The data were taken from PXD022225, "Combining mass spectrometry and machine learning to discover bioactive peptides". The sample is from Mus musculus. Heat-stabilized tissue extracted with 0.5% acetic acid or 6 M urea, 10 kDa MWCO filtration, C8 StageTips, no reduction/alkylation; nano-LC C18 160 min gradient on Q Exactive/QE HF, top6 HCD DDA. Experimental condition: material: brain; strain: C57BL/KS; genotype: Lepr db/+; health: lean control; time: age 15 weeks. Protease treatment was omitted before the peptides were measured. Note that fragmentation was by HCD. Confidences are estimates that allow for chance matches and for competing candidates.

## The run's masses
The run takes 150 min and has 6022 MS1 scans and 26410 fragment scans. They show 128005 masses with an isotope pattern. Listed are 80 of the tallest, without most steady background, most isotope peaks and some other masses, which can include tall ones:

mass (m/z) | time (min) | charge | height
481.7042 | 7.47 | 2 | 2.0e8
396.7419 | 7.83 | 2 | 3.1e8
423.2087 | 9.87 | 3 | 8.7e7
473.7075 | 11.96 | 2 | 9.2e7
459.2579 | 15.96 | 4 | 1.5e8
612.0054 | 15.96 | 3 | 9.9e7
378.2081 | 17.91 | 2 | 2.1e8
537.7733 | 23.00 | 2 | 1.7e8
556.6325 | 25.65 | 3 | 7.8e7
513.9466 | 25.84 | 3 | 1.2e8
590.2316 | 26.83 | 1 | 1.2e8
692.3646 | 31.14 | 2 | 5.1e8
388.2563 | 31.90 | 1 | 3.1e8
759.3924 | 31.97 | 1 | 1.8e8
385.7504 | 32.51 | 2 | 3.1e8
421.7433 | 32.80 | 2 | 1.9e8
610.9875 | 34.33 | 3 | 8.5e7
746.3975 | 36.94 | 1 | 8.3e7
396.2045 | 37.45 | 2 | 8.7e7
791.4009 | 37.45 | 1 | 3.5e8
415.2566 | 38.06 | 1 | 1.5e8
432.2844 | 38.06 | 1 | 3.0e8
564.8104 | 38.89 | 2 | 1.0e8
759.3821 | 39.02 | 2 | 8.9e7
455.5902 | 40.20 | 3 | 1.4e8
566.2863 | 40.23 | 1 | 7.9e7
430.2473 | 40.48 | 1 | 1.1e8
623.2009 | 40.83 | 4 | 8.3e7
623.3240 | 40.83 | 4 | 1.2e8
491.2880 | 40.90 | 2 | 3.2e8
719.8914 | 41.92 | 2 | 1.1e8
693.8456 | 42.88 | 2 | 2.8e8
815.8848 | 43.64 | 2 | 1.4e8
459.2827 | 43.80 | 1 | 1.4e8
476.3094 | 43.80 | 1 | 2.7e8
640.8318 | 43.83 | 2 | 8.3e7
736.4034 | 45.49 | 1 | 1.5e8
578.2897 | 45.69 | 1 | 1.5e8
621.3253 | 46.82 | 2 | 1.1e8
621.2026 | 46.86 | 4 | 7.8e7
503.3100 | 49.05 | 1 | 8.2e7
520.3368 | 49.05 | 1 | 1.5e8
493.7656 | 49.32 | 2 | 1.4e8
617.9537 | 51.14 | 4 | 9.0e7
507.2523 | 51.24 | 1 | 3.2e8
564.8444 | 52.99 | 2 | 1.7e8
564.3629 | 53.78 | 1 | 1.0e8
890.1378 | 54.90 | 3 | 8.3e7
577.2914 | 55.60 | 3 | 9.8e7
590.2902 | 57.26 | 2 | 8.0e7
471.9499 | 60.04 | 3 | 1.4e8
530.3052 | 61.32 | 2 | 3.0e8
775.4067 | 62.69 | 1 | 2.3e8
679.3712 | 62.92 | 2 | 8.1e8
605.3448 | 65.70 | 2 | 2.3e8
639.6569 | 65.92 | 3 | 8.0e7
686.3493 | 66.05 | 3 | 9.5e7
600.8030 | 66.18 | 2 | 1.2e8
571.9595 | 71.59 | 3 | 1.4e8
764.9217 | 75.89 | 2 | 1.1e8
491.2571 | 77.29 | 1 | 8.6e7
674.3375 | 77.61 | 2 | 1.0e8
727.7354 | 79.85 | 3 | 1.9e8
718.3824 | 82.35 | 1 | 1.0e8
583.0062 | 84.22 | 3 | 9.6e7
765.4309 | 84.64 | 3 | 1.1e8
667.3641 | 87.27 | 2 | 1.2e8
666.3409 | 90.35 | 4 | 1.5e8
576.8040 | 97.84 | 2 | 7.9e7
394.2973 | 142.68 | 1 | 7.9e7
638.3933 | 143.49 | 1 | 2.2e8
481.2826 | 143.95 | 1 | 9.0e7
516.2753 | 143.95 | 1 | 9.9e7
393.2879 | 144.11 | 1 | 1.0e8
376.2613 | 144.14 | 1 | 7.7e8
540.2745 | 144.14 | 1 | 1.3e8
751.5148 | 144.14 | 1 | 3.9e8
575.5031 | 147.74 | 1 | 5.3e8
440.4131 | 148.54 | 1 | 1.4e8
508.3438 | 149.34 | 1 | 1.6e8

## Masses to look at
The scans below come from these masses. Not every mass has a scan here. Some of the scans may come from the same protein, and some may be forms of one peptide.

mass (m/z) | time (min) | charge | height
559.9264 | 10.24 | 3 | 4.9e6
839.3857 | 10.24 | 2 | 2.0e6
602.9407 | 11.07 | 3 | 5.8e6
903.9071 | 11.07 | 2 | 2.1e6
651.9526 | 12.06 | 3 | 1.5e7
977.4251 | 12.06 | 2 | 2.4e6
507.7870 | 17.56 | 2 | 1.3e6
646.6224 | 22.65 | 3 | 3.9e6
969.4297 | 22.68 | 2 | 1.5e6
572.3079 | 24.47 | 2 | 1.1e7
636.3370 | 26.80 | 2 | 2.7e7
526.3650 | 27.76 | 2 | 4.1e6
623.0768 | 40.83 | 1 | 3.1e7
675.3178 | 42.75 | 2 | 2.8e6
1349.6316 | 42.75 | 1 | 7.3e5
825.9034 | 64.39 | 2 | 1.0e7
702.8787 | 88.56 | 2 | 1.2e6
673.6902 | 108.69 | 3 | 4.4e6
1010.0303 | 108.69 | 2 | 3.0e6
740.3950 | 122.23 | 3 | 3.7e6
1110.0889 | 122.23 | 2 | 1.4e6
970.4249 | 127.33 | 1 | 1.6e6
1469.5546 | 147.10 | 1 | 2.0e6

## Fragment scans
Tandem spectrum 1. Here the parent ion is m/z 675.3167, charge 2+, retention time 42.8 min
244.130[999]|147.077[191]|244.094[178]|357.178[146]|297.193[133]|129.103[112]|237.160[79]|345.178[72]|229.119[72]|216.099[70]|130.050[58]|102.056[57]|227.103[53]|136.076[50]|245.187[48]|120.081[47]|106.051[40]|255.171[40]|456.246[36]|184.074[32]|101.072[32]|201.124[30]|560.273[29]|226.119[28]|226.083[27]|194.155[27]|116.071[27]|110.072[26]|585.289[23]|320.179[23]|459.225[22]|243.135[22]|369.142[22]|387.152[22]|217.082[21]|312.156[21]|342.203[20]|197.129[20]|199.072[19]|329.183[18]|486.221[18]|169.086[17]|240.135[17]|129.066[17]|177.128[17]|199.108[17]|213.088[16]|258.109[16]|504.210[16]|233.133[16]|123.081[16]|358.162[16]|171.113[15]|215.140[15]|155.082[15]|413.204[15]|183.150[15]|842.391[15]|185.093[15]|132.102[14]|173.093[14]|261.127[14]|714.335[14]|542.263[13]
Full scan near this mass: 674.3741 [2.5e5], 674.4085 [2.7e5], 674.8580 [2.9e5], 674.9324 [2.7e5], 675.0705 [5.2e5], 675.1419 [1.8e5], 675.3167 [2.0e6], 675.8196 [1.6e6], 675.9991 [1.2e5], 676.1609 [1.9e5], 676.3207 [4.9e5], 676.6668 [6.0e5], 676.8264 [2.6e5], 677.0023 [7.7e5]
Fragment ions: 147.08 -> y1 | 244.13 -> y2 | 345.18 -> y3 | 244.09 -> b2 | 357.18 -> b3 | 456.25 -> b4 | 585.29 -> b5 | 714.34 -> b6 | 842.39 -> b7 | 129.07 -> y1-H2O | 130.05 -> y1-NH3 | 226.12 -> y2-H2O | 227.10 -> y2-NH3 | 226.08 -> b2-H2O | 216.10 -> a2 | 329.18 -> a3 | 171.11 -> int TP-CO | 199.11 -> int TP | 201.12 -> int VE-CO | 215.14 -> int EI-CO | 229.12 -> int VE | 243.14 -> int EI | 258.11 -> int EQ | 342.20 -> int EIV | 358.16 -> int VEE | 369.14 -> int EEQ-H2O | 387.15 -> int EEQ | 486.22 -> int VEEQ | 101.07 -> imm Q | 102.06 -> imm E | 136.08 -> imm Y
Plausible peptides:
1) NEIVEEQYTPQ | 99%

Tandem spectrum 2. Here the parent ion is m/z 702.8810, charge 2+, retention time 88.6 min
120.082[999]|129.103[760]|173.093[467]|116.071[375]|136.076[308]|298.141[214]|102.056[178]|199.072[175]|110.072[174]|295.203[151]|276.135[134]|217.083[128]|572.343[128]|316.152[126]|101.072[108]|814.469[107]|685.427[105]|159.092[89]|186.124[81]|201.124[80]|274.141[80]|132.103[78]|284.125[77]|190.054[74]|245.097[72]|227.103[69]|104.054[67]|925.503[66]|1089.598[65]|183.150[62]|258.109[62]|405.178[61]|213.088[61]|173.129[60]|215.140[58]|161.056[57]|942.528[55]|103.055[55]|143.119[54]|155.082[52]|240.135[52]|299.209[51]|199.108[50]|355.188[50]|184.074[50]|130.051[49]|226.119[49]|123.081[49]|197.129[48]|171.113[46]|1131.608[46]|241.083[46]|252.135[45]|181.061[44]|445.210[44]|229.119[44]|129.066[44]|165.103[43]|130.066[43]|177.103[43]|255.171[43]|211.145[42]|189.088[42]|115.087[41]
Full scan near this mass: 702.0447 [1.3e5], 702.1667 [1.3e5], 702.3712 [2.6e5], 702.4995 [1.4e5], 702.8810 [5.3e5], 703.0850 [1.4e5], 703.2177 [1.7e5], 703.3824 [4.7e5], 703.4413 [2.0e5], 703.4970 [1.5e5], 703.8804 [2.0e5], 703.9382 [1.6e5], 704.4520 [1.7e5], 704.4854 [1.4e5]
Fragment ions: 116.07 -> y1 | 173.09 -> y2 | 274.14 -> y3 | 572.34 -> y6 | 685.43 -> y7 | 814.47 -> y8 | 942.53 -> y9 | 1089.60 -> y10 | 217.08 -> b2 | 316.15 -> b3 | 1131.61 -> b10 | 155.08 -> y2-H2O | 925.50 -> y9-NH3 | 199.07 -> b2-H2O | 298.14 -> b3-H2O | 445.21 -> b4-H2O | 102.06 -> a1 | 189.09 -> a2 | 143.12 -> int LG-CO | 171.11 -> int LG | 186.12 -> int GK | 197.13 -> int LT-H2O | 215.14 -> int LT | 258.11 -> int QE | 276.14 -> int FQ | 299.21 -> int LGK | 405.18 -> int FQE | 101.07 -> imm Q | 120.08 -> imm F
Plausible peptides:
1) ESVFQELGKLTGP | 90%

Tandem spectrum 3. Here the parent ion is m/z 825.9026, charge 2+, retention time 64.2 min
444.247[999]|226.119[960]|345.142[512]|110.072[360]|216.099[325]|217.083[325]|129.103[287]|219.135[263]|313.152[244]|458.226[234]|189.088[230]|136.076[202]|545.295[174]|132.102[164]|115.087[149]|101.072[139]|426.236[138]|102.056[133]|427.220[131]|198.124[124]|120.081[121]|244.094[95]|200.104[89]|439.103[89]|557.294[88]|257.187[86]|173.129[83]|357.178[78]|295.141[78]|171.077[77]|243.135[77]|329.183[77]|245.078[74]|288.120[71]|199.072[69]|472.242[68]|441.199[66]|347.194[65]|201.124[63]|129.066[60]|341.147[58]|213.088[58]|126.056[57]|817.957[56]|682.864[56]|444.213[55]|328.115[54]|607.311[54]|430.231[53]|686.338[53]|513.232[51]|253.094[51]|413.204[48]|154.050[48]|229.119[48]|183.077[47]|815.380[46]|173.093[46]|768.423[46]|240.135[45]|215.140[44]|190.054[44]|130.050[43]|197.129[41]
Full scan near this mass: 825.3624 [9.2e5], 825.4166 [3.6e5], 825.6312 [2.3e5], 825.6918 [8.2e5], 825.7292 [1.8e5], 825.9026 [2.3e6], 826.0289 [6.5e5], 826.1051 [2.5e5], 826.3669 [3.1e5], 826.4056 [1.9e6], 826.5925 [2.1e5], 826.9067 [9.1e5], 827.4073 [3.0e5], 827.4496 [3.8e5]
Fragment ions: 132.10 -> y1 | 219.14 -> y2 | 347.19 -> y3 | 444.25 -> y4 | 545.30 -> y5 | 216.10 -> b2 | 345.14 -> b3 | 458.23 -> b4 | 557.29 -> b5 | 686.34 -> b6 | 815.38 -> b7 | 201.12 -> y2-H2O | 329.18 -> y3-H2O | 426.24 -> y4-H2O | 427.22 -> y4-NH3 | 199.07 -> b2-NH3 | 328.12 -> b3-NH3 | 441.20 -> b4-NH3 | 430.23 -> a4 | 198.12 -> int PQ-CO | 215.14 -> int EI-CO | 226.12 -> int PQ | 229.12 -> int VE | 243.14 -> int EI | 244.09 -> int NE | 295.14 -> int PQS-H2O | 313.15 -> int PQS | 357.18 -> int NEI | 101.07 -> imm Q | 102.06 -> imm E | 136.08 -> imm Y
Plausible peptides:
1) TNEIVEEQYTPQSL | 99%

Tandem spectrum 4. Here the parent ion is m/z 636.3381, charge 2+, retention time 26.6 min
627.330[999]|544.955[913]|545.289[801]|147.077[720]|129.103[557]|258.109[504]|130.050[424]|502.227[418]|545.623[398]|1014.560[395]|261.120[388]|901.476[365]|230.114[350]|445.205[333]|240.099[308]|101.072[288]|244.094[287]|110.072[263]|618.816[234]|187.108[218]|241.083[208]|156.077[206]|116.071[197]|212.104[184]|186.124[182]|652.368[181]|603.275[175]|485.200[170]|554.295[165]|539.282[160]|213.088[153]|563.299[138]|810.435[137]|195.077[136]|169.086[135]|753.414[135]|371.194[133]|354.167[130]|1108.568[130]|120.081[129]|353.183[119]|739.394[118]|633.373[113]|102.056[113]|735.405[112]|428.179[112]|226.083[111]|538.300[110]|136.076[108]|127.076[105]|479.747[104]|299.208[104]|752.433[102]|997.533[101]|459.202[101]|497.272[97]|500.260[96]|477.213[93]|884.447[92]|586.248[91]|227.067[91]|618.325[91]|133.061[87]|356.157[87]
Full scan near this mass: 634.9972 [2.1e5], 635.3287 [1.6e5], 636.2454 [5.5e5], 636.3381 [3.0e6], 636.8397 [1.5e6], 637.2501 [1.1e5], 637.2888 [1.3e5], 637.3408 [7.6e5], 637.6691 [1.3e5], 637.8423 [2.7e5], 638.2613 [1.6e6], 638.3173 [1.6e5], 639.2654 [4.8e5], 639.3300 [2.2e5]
Fragment ions: 147.08 -> y1 | 261.12 -> y2 | 445.21 -> y4 | 502.23 -> y5 | 603.28 -> y6 | 901.48 -> y9 | 1014.56 -> y10 | 258.11 -> b2 | 371.19 -> b3 | 563.30 -> b11++ | 130.05 -> y1-NH3 | 244.09 -> y2-NH3 | 428.18 -> y4-NH3 | 485.20 -> y5-NH3 | 586.25 -> y6-NH3 | 884.45 -> y9-NH3 | 997.53 -> y10-NH3 | 240.10 -> b2-H2O | 241.08 -> b2-NH3 | 353.18 -> b3-H2O | 354.17 -> b3-NH3 | 538.30 -> b5-H2O | 539.28 -> b5-NH3 | 652.37 -> b6-NH3 | 752.43 -> b7-H2O | 753.41 -> b7-NH3 | 810.44 -> b8-NH3 | 497.27 -> b10-H2O++ | 1108.57 -> b11-NH3 | 554.30 -> b11-H2O++ | 101.07 -> a1 | 230.11 -> a2 | 627.33 -> precursor-H2O++ | 186.12 -> int GK | 299.21 -> int LGK | 356.16 -> int GPSN | 102.06 -> imm E
Plausible peptides:
1) QELGKLTGPSNQ | 99%

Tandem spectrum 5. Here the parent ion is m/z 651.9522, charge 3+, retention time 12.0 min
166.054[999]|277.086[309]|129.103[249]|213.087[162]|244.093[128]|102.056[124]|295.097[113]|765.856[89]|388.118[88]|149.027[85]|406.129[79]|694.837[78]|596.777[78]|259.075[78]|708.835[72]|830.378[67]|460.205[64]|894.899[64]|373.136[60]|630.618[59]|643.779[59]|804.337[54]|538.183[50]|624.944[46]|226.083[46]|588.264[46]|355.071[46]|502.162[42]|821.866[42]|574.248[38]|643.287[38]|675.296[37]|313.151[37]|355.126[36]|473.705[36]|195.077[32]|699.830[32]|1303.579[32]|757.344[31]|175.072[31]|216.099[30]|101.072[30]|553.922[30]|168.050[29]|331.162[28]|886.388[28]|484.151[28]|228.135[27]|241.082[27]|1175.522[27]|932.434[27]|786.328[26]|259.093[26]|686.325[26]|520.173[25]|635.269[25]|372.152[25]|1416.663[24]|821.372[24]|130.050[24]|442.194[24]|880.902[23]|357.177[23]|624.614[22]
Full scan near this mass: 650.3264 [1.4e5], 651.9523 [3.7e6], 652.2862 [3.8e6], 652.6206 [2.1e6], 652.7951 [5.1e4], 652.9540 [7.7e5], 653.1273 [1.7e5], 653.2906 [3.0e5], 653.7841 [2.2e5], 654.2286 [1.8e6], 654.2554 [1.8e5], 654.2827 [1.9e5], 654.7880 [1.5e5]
Fragment ions: 166.05 -> y1 | 295.10 -> y2 | 538.18 -> y4 | 331.16 -> b3 | 460.21 -> b4 | 574.25 -> b5 | 675.30 -> b6 | 804.34 -> b7 | 932.43 -> b8 | 1175.52 -> b10 | 588.26 -> b10++ | 1303.58 -> b11 | 1416.66 -> b12 | 708.84 -> b12++ | 765.86 -> b13++ | 830.38 -> b14++ | 894.90 -> b15++ | 277.09 -> y2-H2O | 406.13 -> y3-H2O | 520.17 -> y4-H2O | 313.15 -> b3-H2O | 442.19 -> b4-H2O | 786.33 -> b7-H2O | 643.29 -> b11-H2O++ | 643.78 -> b11-NH3++ | 699.83 -> b12-H2O++ | 757.34 -> b13-NH3++ | 821.37 -> b14-H2O++ | 821.87 -> b14-NH3++ | 886.39 -> b15-NH3++ | 175.07 -> a2 | 630.62 -> precursor-CH4SO+++ | 216.10 -> int NT | 226.08 -> int EN-H2O | 228.14 -> int IN | 241.08 -> int EE-H2O | 244.09 -> int EN | 259.09 -> int EE | 355.13 -> int NEE-H2O | 357.18 -> int INE | 372.15 -> int NEQ | 373.14 -> int NEE | 101.07 -> imm Q | 102.06 -> imm E
Plausible peptides:
1) DSKENTEKNEQINEEM[+15.9949] | 99%

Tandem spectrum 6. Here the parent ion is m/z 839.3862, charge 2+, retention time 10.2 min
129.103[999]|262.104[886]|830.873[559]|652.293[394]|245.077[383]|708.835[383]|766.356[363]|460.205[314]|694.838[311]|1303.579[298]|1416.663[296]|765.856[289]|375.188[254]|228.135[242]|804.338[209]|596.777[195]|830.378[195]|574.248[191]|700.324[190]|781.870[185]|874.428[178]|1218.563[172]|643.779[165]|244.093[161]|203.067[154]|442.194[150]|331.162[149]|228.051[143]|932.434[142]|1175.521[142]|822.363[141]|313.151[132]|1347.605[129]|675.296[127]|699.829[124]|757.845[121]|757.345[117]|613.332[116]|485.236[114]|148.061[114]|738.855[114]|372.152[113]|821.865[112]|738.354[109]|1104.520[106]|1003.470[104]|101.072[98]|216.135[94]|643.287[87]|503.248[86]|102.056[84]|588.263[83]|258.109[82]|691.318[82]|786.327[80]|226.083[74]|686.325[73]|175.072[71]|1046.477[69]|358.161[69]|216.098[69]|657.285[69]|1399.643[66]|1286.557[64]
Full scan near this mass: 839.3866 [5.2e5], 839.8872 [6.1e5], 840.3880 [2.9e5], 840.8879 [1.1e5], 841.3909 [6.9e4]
Against scan 5, the neutral mass is about 276.08 Da lighter. Shared peaks include that scan's b7, b8, b10, b10++, b11, b12, b12++ and b13++. Shifted by that mass: that scan's y4 to 262.10 (y2 here).
Fragment ions: 148.06 -> y1 | 262.10 -> y2 | 375.19 -> y3 | 503.25 -> y4 | 874.43 -> y7 | 1003.47 -> y8 | 1104.52 -> y9 | 1218.56 -> y10 | 1347.61 -> y11 | 738.35 -> y12++ | 781.87 -> y13++ | 203.07 -> b2 | 331.16 -> b3 | 460.21 -> b4 | 574.25 -> b5 | 675.30 -> b6 | 804.34 -> b7 | 932.43 -> b8 | 1046.48 -> b9 | 1175.52 -> b10 | 588.26 -> b10++ | 1303.58 -> b11 | 652.29 -> b11++ | 1416.66 -> b12 | 708.84 -> b12++ | 765.86 -> b13++ | 244.09 -> y2-H2O | 245.08 -> y2-NH3 | 358.16 -> y3-NH3 | 485.24 -> y4-H2O | 313.15 -> b3-H2O | 442.19 -> b4-H2O | 657.29 -> b6-H2O | 786.33 -> b7-H2O | 1286.56 -> b11-NH3 | 643.29 -> b11-H2O++ | 643.78 -> b11-NH3++ | 1399.64 -> b12-NH3 | 699.83 -> b12-H2O++ | 700.32 -> b12-NH3++ | 757.35 -> b13-NH3++ | 175.07 -> a2 | 830.38 -> precursor-H2O++ | 830.87 -> precursor-NH3++ | 216.10 -> int NT | 216.14 -> int SK | 228.14 -> int IN | 258.11 -> int EQ | 372.15 -> int NEQ | 101.07 -> imm Q | 102.06 -> imm E | 738.86 -> y12++ 13C | 757.85 -> b13-NH3++ 13C | 766.36 -> b13++ 13C
Plausible peptides:
1) DSKENTEKNEQINE | 99%

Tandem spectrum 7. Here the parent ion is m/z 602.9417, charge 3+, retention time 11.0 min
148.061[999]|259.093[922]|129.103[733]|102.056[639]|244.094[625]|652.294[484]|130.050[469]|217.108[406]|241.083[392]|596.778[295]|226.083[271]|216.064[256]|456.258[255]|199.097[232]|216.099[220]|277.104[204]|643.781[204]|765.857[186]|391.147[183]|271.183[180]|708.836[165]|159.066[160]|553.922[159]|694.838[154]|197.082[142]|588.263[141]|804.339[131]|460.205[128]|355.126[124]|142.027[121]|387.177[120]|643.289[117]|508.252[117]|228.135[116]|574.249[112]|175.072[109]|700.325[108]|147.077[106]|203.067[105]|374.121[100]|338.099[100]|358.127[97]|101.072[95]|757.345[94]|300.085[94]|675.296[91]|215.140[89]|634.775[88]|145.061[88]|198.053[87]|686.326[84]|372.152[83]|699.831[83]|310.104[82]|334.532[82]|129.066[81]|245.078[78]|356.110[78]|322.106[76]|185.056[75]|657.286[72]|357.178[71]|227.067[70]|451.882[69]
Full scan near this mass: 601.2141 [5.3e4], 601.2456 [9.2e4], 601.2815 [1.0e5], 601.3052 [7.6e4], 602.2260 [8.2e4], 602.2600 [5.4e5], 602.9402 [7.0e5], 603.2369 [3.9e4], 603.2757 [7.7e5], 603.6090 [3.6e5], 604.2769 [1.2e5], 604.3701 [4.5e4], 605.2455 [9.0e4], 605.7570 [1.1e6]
Compared with scan 6, the neutral mass is about 129.05 Da heavier. The peaks in common include scan 6's b5, b6, b7, b10++, b11++, b12++, b13++ and y1. Shifted by that mass: that scan's y2 to 391.15 (y3 here).
Fragment ions: 148.06 -> y1 | 277.10 -> y2 | 391.15 -> y3 | 203.07 -> b2 | 460.21 -> b4 | 574.25 -> b5 | 675.30 -> b6 | 804.34 -> b7 | 588.26 -> b10++ | 652.29 -> b11++ | 708.84 -> b12++ | 765.86 -> b13++ | 130.05 -> y1-H2O | 259.09 -> y2-H2O | 374.12 -> y3-NH3 | 185.06 -> b2-H2O | 657.29 -> b6-H2O | 643.29 -> b11-H2O++ | 643.78 -> b11-NH3++ | 699.83 -> b12-H2O++ | 700.33 -> b12-NH3++ | 757.35 -> b13-NH3++ | 175.07 -> a2 | 216.10 -> int NT | 226.08 -> int EN-H2O | 228.14 -> int IN | 244.09 -> int EN | 357.18 -> int INE | 372.15 -> int NEQ | 101.07 -> imm Q | 102.06 -> imm E
Plausible peptides:
1) DSKENTEKNEQINEE | 99%

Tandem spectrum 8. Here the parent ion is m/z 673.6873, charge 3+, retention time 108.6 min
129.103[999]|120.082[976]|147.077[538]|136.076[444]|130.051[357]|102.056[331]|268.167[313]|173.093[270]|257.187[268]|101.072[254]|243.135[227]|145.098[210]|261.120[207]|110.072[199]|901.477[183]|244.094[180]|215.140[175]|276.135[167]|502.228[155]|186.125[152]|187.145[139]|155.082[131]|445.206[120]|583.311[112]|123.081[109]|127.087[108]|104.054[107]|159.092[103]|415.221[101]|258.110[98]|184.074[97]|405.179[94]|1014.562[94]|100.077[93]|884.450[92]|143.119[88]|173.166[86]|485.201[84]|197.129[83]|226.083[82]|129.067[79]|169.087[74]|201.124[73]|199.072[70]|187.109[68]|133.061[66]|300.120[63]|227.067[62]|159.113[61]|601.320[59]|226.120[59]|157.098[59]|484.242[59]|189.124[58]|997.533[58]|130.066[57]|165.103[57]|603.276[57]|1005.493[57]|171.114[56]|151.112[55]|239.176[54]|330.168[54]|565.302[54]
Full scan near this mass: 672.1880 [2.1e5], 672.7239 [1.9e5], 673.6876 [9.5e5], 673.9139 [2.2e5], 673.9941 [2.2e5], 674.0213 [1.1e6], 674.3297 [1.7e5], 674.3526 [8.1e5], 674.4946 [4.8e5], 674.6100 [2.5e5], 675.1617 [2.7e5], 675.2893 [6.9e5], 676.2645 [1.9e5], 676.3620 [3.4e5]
Relative to scan 4, this peptide measures about 747.38 Da heavier. Recurring here: that scan's y1, y2, y4, y5, y6, y9 and y10. Shifted by that mass: that scan's b2 to 1005.49 (b9 here).
Fragment ions: 147.08 -> y1 | 261.12 -> y2 | 445.21 -> y4 | 502.23 -> y5 | 603.28 -> y6 | 901.48 -> y9 | 1014.56 -> y10 | 173.09 -> b2 | 415.22 -> b4 | 601.32 -> b6 | 1005.49 -> b9 | 129.07 -> y1-H2O | 130.05 -> y1-NH3 | 244.09 -> y2-NH3 | 485.20 -> y5-NH3 | 884.45 -> y9-NH3 | 997.53 -> y10-NH3 | 155.08 -> b2-H2O | 268.17 -> b3-H2O | 484.24 -> b5-H2O | 583.31 -> b6-H2O | 145.10 -> a2 | 143.12 -> int LG-CO | 159.11 -> int SV-CO | 171.11 -> int LG | 186.13 -> int GK | 187.11 -> int SV | 187.15 -> int TL-CO | 197.13 -> int TL-H2O | 215.14 -> int TL | 243.14 -> int LE | 258.11 -> int QE | 276.14 -> int FQ | 330.17 -> int LES | 405.18 -> int FQE | 101.07 -> imm Q | 102.06 -> imm E | 120.08 -> imm F
Plausible peptides:
1) ATLESVFQELGKLTGPSNQ | 99%

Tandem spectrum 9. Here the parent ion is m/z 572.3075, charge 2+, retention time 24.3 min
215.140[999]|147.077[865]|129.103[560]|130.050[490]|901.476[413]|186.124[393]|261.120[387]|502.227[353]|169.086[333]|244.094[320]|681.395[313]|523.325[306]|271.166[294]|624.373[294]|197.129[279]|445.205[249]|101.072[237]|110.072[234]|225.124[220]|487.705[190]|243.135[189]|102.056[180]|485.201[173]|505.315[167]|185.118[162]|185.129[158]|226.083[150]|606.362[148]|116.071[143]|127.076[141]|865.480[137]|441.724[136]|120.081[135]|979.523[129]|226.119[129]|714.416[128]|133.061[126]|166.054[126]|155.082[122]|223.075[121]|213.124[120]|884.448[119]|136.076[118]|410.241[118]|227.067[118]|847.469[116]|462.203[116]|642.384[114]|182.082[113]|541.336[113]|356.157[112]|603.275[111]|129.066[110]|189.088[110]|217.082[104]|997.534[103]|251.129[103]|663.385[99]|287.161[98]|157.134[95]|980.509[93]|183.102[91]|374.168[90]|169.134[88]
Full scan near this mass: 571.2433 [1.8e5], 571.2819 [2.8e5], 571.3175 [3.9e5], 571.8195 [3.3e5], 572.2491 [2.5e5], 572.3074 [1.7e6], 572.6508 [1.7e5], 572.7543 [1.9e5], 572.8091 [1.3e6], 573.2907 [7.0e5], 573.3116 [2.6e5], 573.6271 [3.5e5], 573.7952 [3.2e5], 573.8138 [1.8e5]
Against scan 4, the neutral mass is about 128.06 Da lighter. The peaks in common include that scan's y1, y2, y4, y5, y6 and y9. Moved by the same mass: scan 4's b3 to 243.14 (b2 here).
Fragment ions: 147.08 -> y1 | 261.12 -> y2 | 445.21 -> y4 | 502.23 -> y5 | 603.28 -> y6 | 901.48 -> y9 | 243.14 -> b2 | 541.34 -> b5 | 642.38 -> b6 | 997.53 -> b10 | 129.07 -> y1-H2O | 130.05 -> y1-NH3 | 244.09 -> y2-NH3 | 485.20 -> y5-NH3 | 884.45 -> y9-NH3 | 225.12 -> b2-H2O | 410.24 -> b4-H2O | 523.33 -> b5-H2O | 624.37 -> b6-H2O | 681.40 -> b7-H2O | 865.48 -> b9-H2O | 979.52 -> b10-H2O | 980.51 -> b10-NH3 | 102.06 -> a1 | 215.14 -> a2 | 155.08 -> int GP | 186.12 -> int GK | 356.16 -> int GPSN | 101.07 -> imm Q
Plausible peptides:
1) ELGKLTGPSNQ | 99%

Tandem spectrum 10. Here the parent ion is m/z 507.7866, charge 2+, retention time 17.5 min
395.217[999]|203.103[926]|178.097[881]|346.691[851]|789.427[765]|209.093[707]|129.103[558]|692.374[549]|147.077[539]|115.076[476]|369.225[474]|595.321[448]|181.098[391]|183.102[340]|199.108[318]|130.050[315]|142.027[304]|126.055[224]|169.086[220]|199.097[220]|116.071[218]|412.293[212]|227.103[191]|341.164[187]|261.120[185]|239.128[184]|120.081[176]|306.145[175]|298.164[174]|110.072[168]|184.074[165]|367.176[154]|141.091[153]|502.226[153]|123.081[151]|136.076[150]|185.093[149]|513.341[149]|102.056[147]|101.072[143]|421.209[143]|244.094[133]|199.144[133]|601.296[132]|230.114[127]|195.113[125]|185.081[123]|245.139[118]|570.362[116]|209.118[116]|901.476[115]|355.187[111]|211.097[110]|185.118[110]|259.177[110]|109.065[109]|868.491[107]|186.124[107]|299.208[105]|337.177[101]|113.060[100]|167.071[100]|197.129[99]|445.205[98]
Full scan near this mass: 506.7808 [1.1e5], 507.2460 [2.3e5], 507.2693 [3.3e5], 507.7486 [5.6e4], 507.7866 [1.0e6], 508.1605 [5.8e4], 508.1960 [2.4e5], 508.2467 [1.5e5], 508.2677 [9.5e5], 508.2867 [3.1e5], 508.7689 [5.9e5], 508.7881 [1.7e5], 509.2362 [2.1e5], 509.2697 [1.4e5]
Against scan 9, the neutral mass is about 129.04 Da lighter. The peaks in common include that scan's y1, y2, y4, y5 and y9. Moved by the same mass: scan 9's b5 to 412.29 (b4 here), b6 to 513.34 (b5 here), b10 to 868.49 (b9 here).
Fragment ions: 147.08 -> y1 | 261.12 -> y2 | 445.21 -> y4 | 502.23 -> y5 | 901.48 -> y9 | 299.21 -> b3 | 412.29 -> b4 | 513.34 -> b5 | 570.36 -> b6 | 868.49 -> b9 | 130.05 -> y1-NH3 | 244.09 -> y2-NH3 | 101.07 -> imm Q
Plausible peptides:
1) LGKLTGPSNQ | 90%

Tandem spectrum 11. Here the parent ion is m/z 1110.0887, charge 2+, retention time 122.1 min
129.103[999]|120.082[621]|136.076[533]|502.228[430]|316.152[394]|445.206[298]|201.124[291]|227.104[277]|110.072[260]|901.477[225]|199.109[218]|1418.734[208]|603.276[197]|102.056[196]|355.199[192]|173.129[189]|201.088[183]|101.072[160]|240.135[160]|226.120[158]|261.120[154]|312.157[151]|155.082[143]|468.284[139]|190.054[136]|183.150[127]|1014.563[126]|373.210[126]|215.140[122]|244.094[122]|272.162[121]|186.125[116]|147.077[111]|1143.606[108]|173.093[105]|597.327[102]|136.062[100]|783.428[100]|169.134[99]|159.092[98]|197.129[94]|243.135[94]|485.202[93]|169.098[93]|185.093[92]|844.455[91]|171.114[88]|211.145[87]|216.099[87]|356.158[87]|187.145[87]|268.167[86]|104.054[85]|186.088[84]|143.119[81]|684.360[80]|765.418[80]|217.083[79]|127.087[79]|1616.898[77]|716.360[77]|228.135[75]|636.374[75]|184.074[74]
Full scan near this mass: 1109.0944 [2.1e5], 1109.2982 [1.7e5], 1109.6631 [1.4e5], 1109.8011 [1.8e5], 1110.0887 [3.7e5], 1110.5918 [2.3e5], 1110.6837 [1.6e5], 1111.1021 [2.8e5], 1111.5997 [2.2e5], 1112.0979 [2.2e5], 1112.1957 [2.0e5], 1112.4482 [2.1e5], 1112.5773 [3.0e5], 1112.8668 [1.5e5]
Against scan 8, this peptide measures about 200.12 Da heavier. The peaks in common include that scan's y1, y2, y4, y5, y6, y9 and y10. Shifted by that mass: scan 8's b2 to 373.21 (b4 here).
Fragment ions: 147.08 -> y1 | 261.12 -> y2 | 445.21 -> y4 | 502.23 -> y5 | 603.28 -> y6 | 716.36 -> y7 | 844.46 -> y8 | 901.48 -> y9 | 1014.56 -> y10 | 1143.61 -> y11 | 1418.73 -> y13 | 201.12 -> b2 | 272.16 -> b3 | 373.21 -> b4 | 1616.90 -> b15 | 244.09 -> y2-NH3 | 485.20 -> y5-NH3 | 355.20 -> b4-H2O | 468.28 -> b5-H2O | 597.33 -> b6-H2O | 684.36 -> b7-H2O | 783.43 -> b8-H2O | 173.13 -> a2 | 127.09 -> int GP-CO | 143.12 -> int LG-CO | 155.08 -> int GP | 171.11 -> int LG | 173.09 -> int AT | 185.09 -> int PS | 186.13 -> int GK | 187.15 -> int TL-CO | 197.13 -> int TL-H2O | 215.14 -> int TL | 217.08 -> int ES | 243.14 -> int LE | 316.15 -> int ESV | 356.16 -> int GPSN | 101.07 -> imm Q | 102.06 -> imm E | 120.08 -> imm F
Plausible peptides:
1) SLATLESVFQELGKLTGPSNQ | 99%

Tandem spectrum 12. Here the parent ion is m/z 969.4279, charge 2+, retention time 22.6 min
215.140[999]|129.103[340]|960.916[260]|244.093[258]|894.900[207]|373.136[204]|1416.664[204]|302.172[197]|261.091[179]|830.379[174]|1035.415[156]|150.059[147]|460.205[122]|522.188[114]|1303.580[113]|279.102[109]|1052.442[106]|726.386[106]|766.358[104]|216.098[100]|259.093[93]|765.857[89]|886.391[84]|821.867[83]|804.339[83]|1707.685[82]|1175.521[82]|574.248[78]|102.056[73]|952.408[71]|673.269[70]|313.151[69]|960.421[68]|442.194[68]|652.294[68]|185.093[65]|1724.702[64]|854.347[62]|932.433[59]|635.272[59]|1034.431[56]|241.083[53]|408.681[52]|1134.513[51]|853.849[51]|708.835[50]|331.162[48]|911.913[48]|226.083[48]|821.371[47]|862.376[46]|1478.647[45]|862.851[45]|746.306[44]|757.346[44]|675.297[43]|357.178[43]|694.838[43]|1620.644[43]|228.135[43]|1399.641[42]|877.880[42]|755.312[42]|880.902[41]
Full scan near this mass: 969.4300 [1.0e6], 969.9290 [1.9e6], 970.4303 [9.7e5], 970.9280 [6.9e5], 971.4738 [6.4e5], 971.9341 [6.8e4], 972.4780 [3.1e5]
Compared with scan 5, the neutral mass is about 15.99 Da lighter. Recurring here: scan 5's b8, b10, b11, b12, b12++, b13++, b14++ and b15++. Shifted by that mass: scan 5's y1 to 150.06, y2 to 279.10, y4 to 522.19.
Fragment ions: 150.06 -> y1 | 279.10 -> y2 | 522.19 -> y4 | 635.27 -> y5 | 1134.51 -> y9 | 1478.65 -> y12 | 911.91 -> y15++ | 331.16 -> b3 | 460.21 -> b4 | 574.25 -> b5 | 675.30 -> b6 | 804.34 -> b7 | 932.43 -> b8 | 1175.52 -> b10 | 1303.58 -> b11 | 652.29 -> b11++ | 1416.66 -> b12 | 708.84 -> b12++ | 765.86 -> b13++ | 830.38 -> b14++ | 894.90 -> b15++ | 261.09 -> y2-H2O | 746.31 -> y6-NH3 | 313.15 -> b3-H2O | 442.19 -> b4-H2O | 1399.64 -> b12-NH3 | 757.35 -> b13-NH3++ | 821.37 -> b14-H2O++ | 821.87 -> b14-NH3++ | 886.39 -> b15-NH3++ | 960.42 -> precursor-H2O++ | 960.92 -> precursor-NH3++ | 216.10 -> int NT | 226.08 -> int EN-H2O | 228.14 -> int IN | 241.08 -> int EE-H2O | 244.09 -> int EN | 259.09 -> int EE | 357.18 -> int INE | 373.14 -> int NEE | 102.06 -> imm E | 766.36 -> b13++ 13C
Plausible peptides:
1) DSKENTEKNEQINEEM | 99%

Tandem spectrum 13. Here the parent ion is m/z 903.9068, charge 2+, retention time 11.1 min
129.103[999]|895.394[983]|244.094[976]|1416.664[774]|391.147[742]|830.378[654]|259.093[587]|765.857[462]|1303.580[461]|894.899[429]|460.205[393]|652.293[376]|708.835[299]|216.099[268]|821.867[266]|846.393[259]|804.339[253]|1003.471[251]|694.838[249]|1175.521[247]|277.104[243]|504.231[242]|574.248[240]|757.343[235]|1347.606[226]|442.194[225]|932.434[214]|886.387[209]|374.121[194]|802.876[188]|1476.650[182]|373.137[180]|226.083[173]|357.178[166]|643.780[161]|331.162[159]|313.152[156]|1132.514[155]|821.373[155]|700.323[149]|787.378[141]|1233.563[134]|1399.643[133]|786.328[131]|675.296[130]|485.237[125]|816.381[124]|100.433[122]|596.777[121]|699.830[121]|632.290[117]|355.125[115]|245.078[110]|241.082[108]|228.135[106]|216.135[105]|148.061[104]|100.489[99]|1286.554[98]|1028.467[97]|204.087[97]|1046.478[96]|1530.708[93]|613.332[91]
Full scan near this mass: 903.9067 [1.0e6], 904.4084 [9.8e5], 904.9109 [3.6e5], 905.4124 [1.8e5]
Same neutral mass as scan 7, at another charge and at about the same time. The peaks in common include scan 7's b6, b7, b11++, b12++, b13++, y1, y2 and y3.
Fragment ions: 148.06 -> y1 | 277.10 -> y2 | 391.15 -> y3 | 504.23 -> y4 | 632.29 -> y5 | 1003.47 -> y8 | 1132.51 -> y9 | 1233.56 -> y10 | 1347.61 -> y11 | 1476.65 -> y12 | 802.88 -> y13++ | 846.39 -> y14++ | 331.16 -> b3 | 460.21 -> b4 | 574.25 -> b5 | 675.30 -> b6 | 804.34 -> b7 | 932.43 -> b8 | 1046.48 -> b9 | 1175.52 -> b10 | 1303.58 -> b11 | 652.29 -> b11++ | 1416.66 -> b12 | 708.84 -> b12++ | 1530.71 -> b13 | 765.86 -> b13++ | 830.38 -> b14++ | 259.09 -> y2-H2O | 373.14 -> y3-H2O | 374.12 -> y3-NH3 | 313.15 -> b3-H2O | 442.19 -> b4-H2O | 786.33 -> b7-H2O | 1028.47 -> b9-H2O | 1286.55 -> b11-NH3 | 643.78 -> b11-NH3++ | 1399.64 -> b12-NH3 | 699.83 -> b12-H2O++ | 700.32 -> b12-NH3++ | 757.34 -> b13-NH3++ | 821.37 -> b14-H2O++ | 821.87 -> b14-NH3++ | 894.90 -> precursor-H2O++ | 895.39 -> precursor-NH3++ | 216.10 -> int NT | 216.14 -> int SK | 226.08 -> int EN-H2O | 228.14 -> int IN | 244.09 -> int EN | 357.18 -> int INE | 485.24 -> int NEQI
Plausible peptides:
1) DSKENTEKNEQINEE | 99%

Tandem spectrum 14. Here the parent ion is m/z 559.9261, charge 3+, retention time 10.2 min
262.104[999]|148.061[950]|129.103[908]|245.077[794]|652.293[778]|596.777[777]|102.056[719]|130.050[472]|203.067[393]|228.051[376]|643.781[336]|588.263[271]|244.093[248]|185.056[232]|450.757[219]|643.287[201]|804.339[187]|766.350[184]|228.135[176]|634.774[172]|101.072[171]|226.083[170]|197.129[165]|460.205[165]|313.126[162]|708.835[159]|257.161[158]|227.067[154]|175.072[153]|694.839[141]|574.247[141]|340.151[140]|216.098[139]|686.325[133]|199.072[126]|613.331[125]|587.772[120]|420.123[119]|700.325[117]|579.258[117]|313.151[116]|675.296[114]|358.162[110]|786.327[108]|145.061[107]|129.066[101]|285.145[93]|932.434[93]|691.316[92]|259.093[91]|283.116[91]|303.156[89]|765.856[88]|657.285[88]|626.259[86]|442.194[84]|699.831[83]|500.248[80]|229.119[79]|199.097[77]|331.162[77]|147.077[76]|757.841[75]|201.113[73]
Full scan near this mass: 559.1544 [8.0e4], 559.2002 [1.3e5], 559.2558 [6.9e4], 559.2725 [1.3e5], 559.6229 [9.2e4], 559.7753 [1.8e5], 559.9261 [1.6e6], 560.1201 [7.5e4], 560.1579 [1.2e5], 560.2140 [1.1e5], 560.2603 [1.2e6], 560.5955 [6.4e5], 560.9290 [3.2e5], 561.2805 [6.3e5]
Same neutral mass as scan 6, at another charge and at about the same time. Recurring here: that scan's b7, b8, b10++, b11++, b12++, b13++, y1 and y2.
Fragment ions: 148.06 -> y1 | 262.10 -> y2 | 203.07 -> b2 | 331.16 -> b3 | 460.21 -> b4 | 574.25 -> b5 | 675.30 -> b6 | 804.34 -> b7 | 932.43 -> b8 | 588.26 -> b10++ | 652.29 -> b11++ | 708.84 -> b12++ | 765.86 -> b13++ | 130.05 -> y1-H2O | 244.09 -> y2-H2O | 245.08 -> y2-NH3 | 358.16 -> y3-NH3 | 185.06 -> b2-H2O | 313.15 -> b3-H2O | 442.19 -> b4-H2O | 657.29 -> b6-H2O | 786.33 -> b7-H2O | 579.26 -> b10-H2O++ | 643.29 -> b11-H2O++ | 643.78 -> b11-NH3++ | 699.83 -> b12-H2O++ | 700.33 -> b12-NH3++ | 175.07 -> a2 | 216.10 -> int NT | 228.14 -> int IN | 500.25 -> int KNEQ | 101.07 -> imm Q | 102.06 -> imm E
Plausible peptides:
1) DSKENTEKNEQINE | 99%

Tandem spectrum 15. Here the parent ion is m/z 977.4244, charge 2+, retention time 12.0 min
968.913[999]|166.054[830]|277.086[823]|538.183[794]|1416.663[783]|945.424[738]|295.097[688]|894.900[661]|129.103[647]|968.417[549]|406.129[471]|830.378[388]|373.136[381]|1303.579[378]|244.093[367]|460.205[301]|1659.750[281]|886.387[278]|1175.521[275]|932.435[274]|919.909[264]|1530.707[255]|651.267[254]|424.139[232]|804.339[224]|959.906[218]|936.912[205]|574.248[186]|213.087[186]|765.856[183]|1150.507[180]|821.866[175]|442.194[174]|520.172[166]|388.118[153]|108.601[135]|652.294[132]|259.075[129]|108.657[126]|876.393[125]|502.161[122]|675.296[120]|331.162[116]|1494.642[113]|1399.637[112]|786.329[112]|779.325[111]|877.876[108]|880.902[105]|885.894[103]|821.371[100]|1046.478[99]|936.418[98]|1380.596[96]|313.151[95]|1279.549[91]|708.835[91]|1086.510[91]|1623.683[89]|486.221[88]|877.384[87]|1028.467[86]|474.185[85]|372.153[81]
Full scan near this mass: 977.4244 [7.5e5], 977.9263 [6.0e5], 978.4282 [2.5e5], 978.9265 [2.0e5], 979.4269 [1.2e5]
The same neutral mass as scan 5, at another charge and at about the same time. Shared peaks include scan 5's b12, b12++, b13++, b14++, b15++, y1, y2 and y4.
Fragment ions: 166.05 -> y1 | 295.10 -> y2 | 424.14 -> y3 | 538.18 -> y4 | 651.27 -> y5 | 779.33 -> y6 | 1150.51 -> y9 | 1279.55 -> y10 | 1380.60 -> y11 | 1494.64 -> y12 | 1623.68 -> y13 | 876.39 -> y14++ | 919.91 -> y15++ | 331.16 -> b3 | 460.21 -> b4 | 574.25 -> b5 | 675.30 -> b6 | 804.34 -> b7 | 932.44 -> b8 | 1046.48 -> b9 | 1175.52 -> b10 | 1303.58 -> b11 | 652.29 -> b11++ | 1416.66 -> b12 | 708.84 -> b12++ | 1530.71 -> b13 | 765.86 -> b13++ | 1659.75 -> b14 | 830.38 -> b14++ | 894.90 -> b15++ | 277.09 -> y2-H2O | 406.13 -> y3-H2O | 474.19 -> y4-CH4SO | 520.17 -> y4-H2O | 1086.51 -> y9-CH4SO | 313.15 -> b3-H2O | 442.19 -> b4-H2O | 786.33 -> b7-H2O | 1028.47 -> b9-H2O | 1399.64 -> b12-NH3 | 821.37 -> b14-H2O++ | 821.87 -> b14-NH3++ | 885.89 -> b15-H2O++ | 886.39 -> b15-NH3++ | 945.42 -> precursor-CH4SO++ | 968.42 -> precursor-H2O++ | 968.91 -> precursor-NH3++ | 244.09 -> int EN | 372.15 -> int NEQ | 373.14 -> int NEE | 486.22 -> int INEE
Plausible peptides:
1) DSKENTEKNEQINEEM[+15.9949] | 99%

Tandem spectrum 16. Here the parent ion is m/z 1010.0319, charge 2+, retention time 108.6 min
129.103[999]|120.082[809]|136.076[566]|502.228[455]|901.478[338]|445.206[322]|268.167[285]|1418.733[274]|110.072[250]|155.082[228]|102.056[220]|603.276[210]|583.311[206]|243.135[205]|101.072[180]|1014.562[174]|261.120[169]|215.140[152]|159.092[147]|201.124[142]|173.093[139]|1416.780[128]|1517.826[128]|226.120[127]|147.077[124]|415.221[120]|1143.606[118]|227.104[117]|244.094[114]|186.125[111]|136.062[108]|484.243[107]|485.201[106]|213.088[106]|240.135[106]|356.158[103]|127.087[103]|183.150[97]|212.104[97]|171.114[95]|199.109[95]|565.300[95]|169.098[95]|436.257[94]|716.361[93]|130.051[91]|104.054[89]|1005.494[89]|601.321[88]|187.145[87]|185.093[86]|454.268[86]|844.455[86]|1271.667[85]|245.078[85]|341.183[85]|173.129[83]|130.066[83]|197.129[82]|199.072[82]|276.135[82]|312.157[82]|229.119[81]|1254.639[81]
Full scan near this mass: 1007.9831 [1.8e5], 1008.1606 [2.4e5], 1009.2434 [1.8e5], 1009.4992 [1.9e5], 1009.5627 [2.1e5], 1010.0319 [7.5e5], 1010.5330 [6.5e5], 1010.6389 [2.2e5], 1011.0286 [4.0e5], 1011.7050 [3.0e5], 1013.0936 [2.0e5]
Same neutral mass as scan 8, at another charge and at about the same time. Recurring here: that scan's b9, y1, y2, y4, y5, y6, y9 and y10.
Fragment ions: 147.08 -> y1 | 261.12 -> y2 | 445.21 -> y4 | 502.23 -> y5 | 603.28 -> y6 | 716.36 -> y7 | 844.46 -> y8 | 901.48 -> y9 | 1014.56 -> y10 | 1143.61 -> y11 | 1271.67 -> y12 | 1418.73 -> y13 | 173.09 -> b2 | 415.22 -> b4 | 601.32 -> b6 | 1005.49 -> b9 | 1416.78 -> b13 | 1517.83 -> b14 | 130.05 -> y1-NH3 | 244.09 -> y2-NH3 | 485.20 -> y5-NH3 | 1254.64 -> y12-NH3 | 155.08 -> b2-H2O | 268.17 -> b3-H2O | 484.24 -> b5-H2O | 583.31 -> b6-H2O | 171.11 -> int LG | 185.09 -> int PS | 186.13 -> int GK | 187.15 -> int TL-CO | 197.13 -> int TL-H2O | 215.14 -> int TL | 243.14 -> int LE | 276.14 -> int FQ | 356.16 -> int GPSN | 101.07 -> imm Q | 102.06 -> imm E | 120.08 -> imm F
Plausible peptides:
1) ATLESVFQELGKLTGPSNQ | 99%

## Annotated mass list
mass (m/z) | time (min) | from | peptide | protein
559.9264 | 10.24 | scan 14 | DSKENTEKNEQINE | Scg2
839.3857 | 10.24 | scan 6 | DSKENTEKNEQINE | Scg2
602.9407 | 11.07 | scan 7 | DSKENTEKNEQINEE | Scg2
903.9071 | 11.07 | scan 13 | DSKENTEKNEQINEE | Scg2
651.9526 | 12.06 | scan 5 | DSKENTEKNEQINEEM[+15.9949] | Scg2
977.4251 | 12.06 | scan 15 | DSKENTEKNEQINEEM[+15.9949] | Scg2
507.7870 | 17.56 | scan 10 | LGKLTGPSNQ | Scg2
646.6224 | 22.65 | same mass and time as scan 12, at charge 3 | DSKENTEKNEQINEEM | Scg2
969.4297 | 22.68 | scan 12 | DSKENTEKNEQINEEM | Scg2
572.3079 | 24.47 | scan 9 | ELGKLTGPSNQ | Scg2
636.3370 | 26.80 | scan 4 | QELGKLTGPSNQ | Scg2
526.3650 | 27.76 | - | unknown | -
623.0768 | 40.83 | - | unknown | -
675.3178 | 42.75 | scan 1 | NEIVEEQYTPQ | Scg2
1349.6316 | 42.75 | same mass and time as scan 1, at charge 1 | NEIVEEQYTPQ | Scg2
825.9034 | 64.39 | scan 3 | TNEIVEEQYTPQSL | Scg2
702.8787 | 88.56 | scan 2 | ESVFQELGKLTGP | Scg2
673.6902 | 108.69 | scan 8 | ATLESVFQELGKLTGPSNQ | Scg2
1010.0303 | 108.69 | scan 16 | ATLESVFQELGKLTGPSNQ | Scg2
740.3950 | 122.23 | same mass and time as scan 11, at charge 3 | SLATLESVFQELGKLTGPSNQ | Scg2
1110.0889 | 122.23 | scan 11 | SLATLESVFQELGKLTGPSNQ | Scg2
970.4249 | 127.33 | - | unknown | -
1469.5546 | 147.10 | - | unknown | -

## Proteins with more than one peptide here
- Scans 1, 2, 3, 4, 5, 6, 7, 8, 9, 10, 11, 12, 13, 14, 15 and 16: 11 peptides of Secretogranin-2 (Scg2, Q03517). These scans cover residues 184-216 and 269-284 of its 617 residues.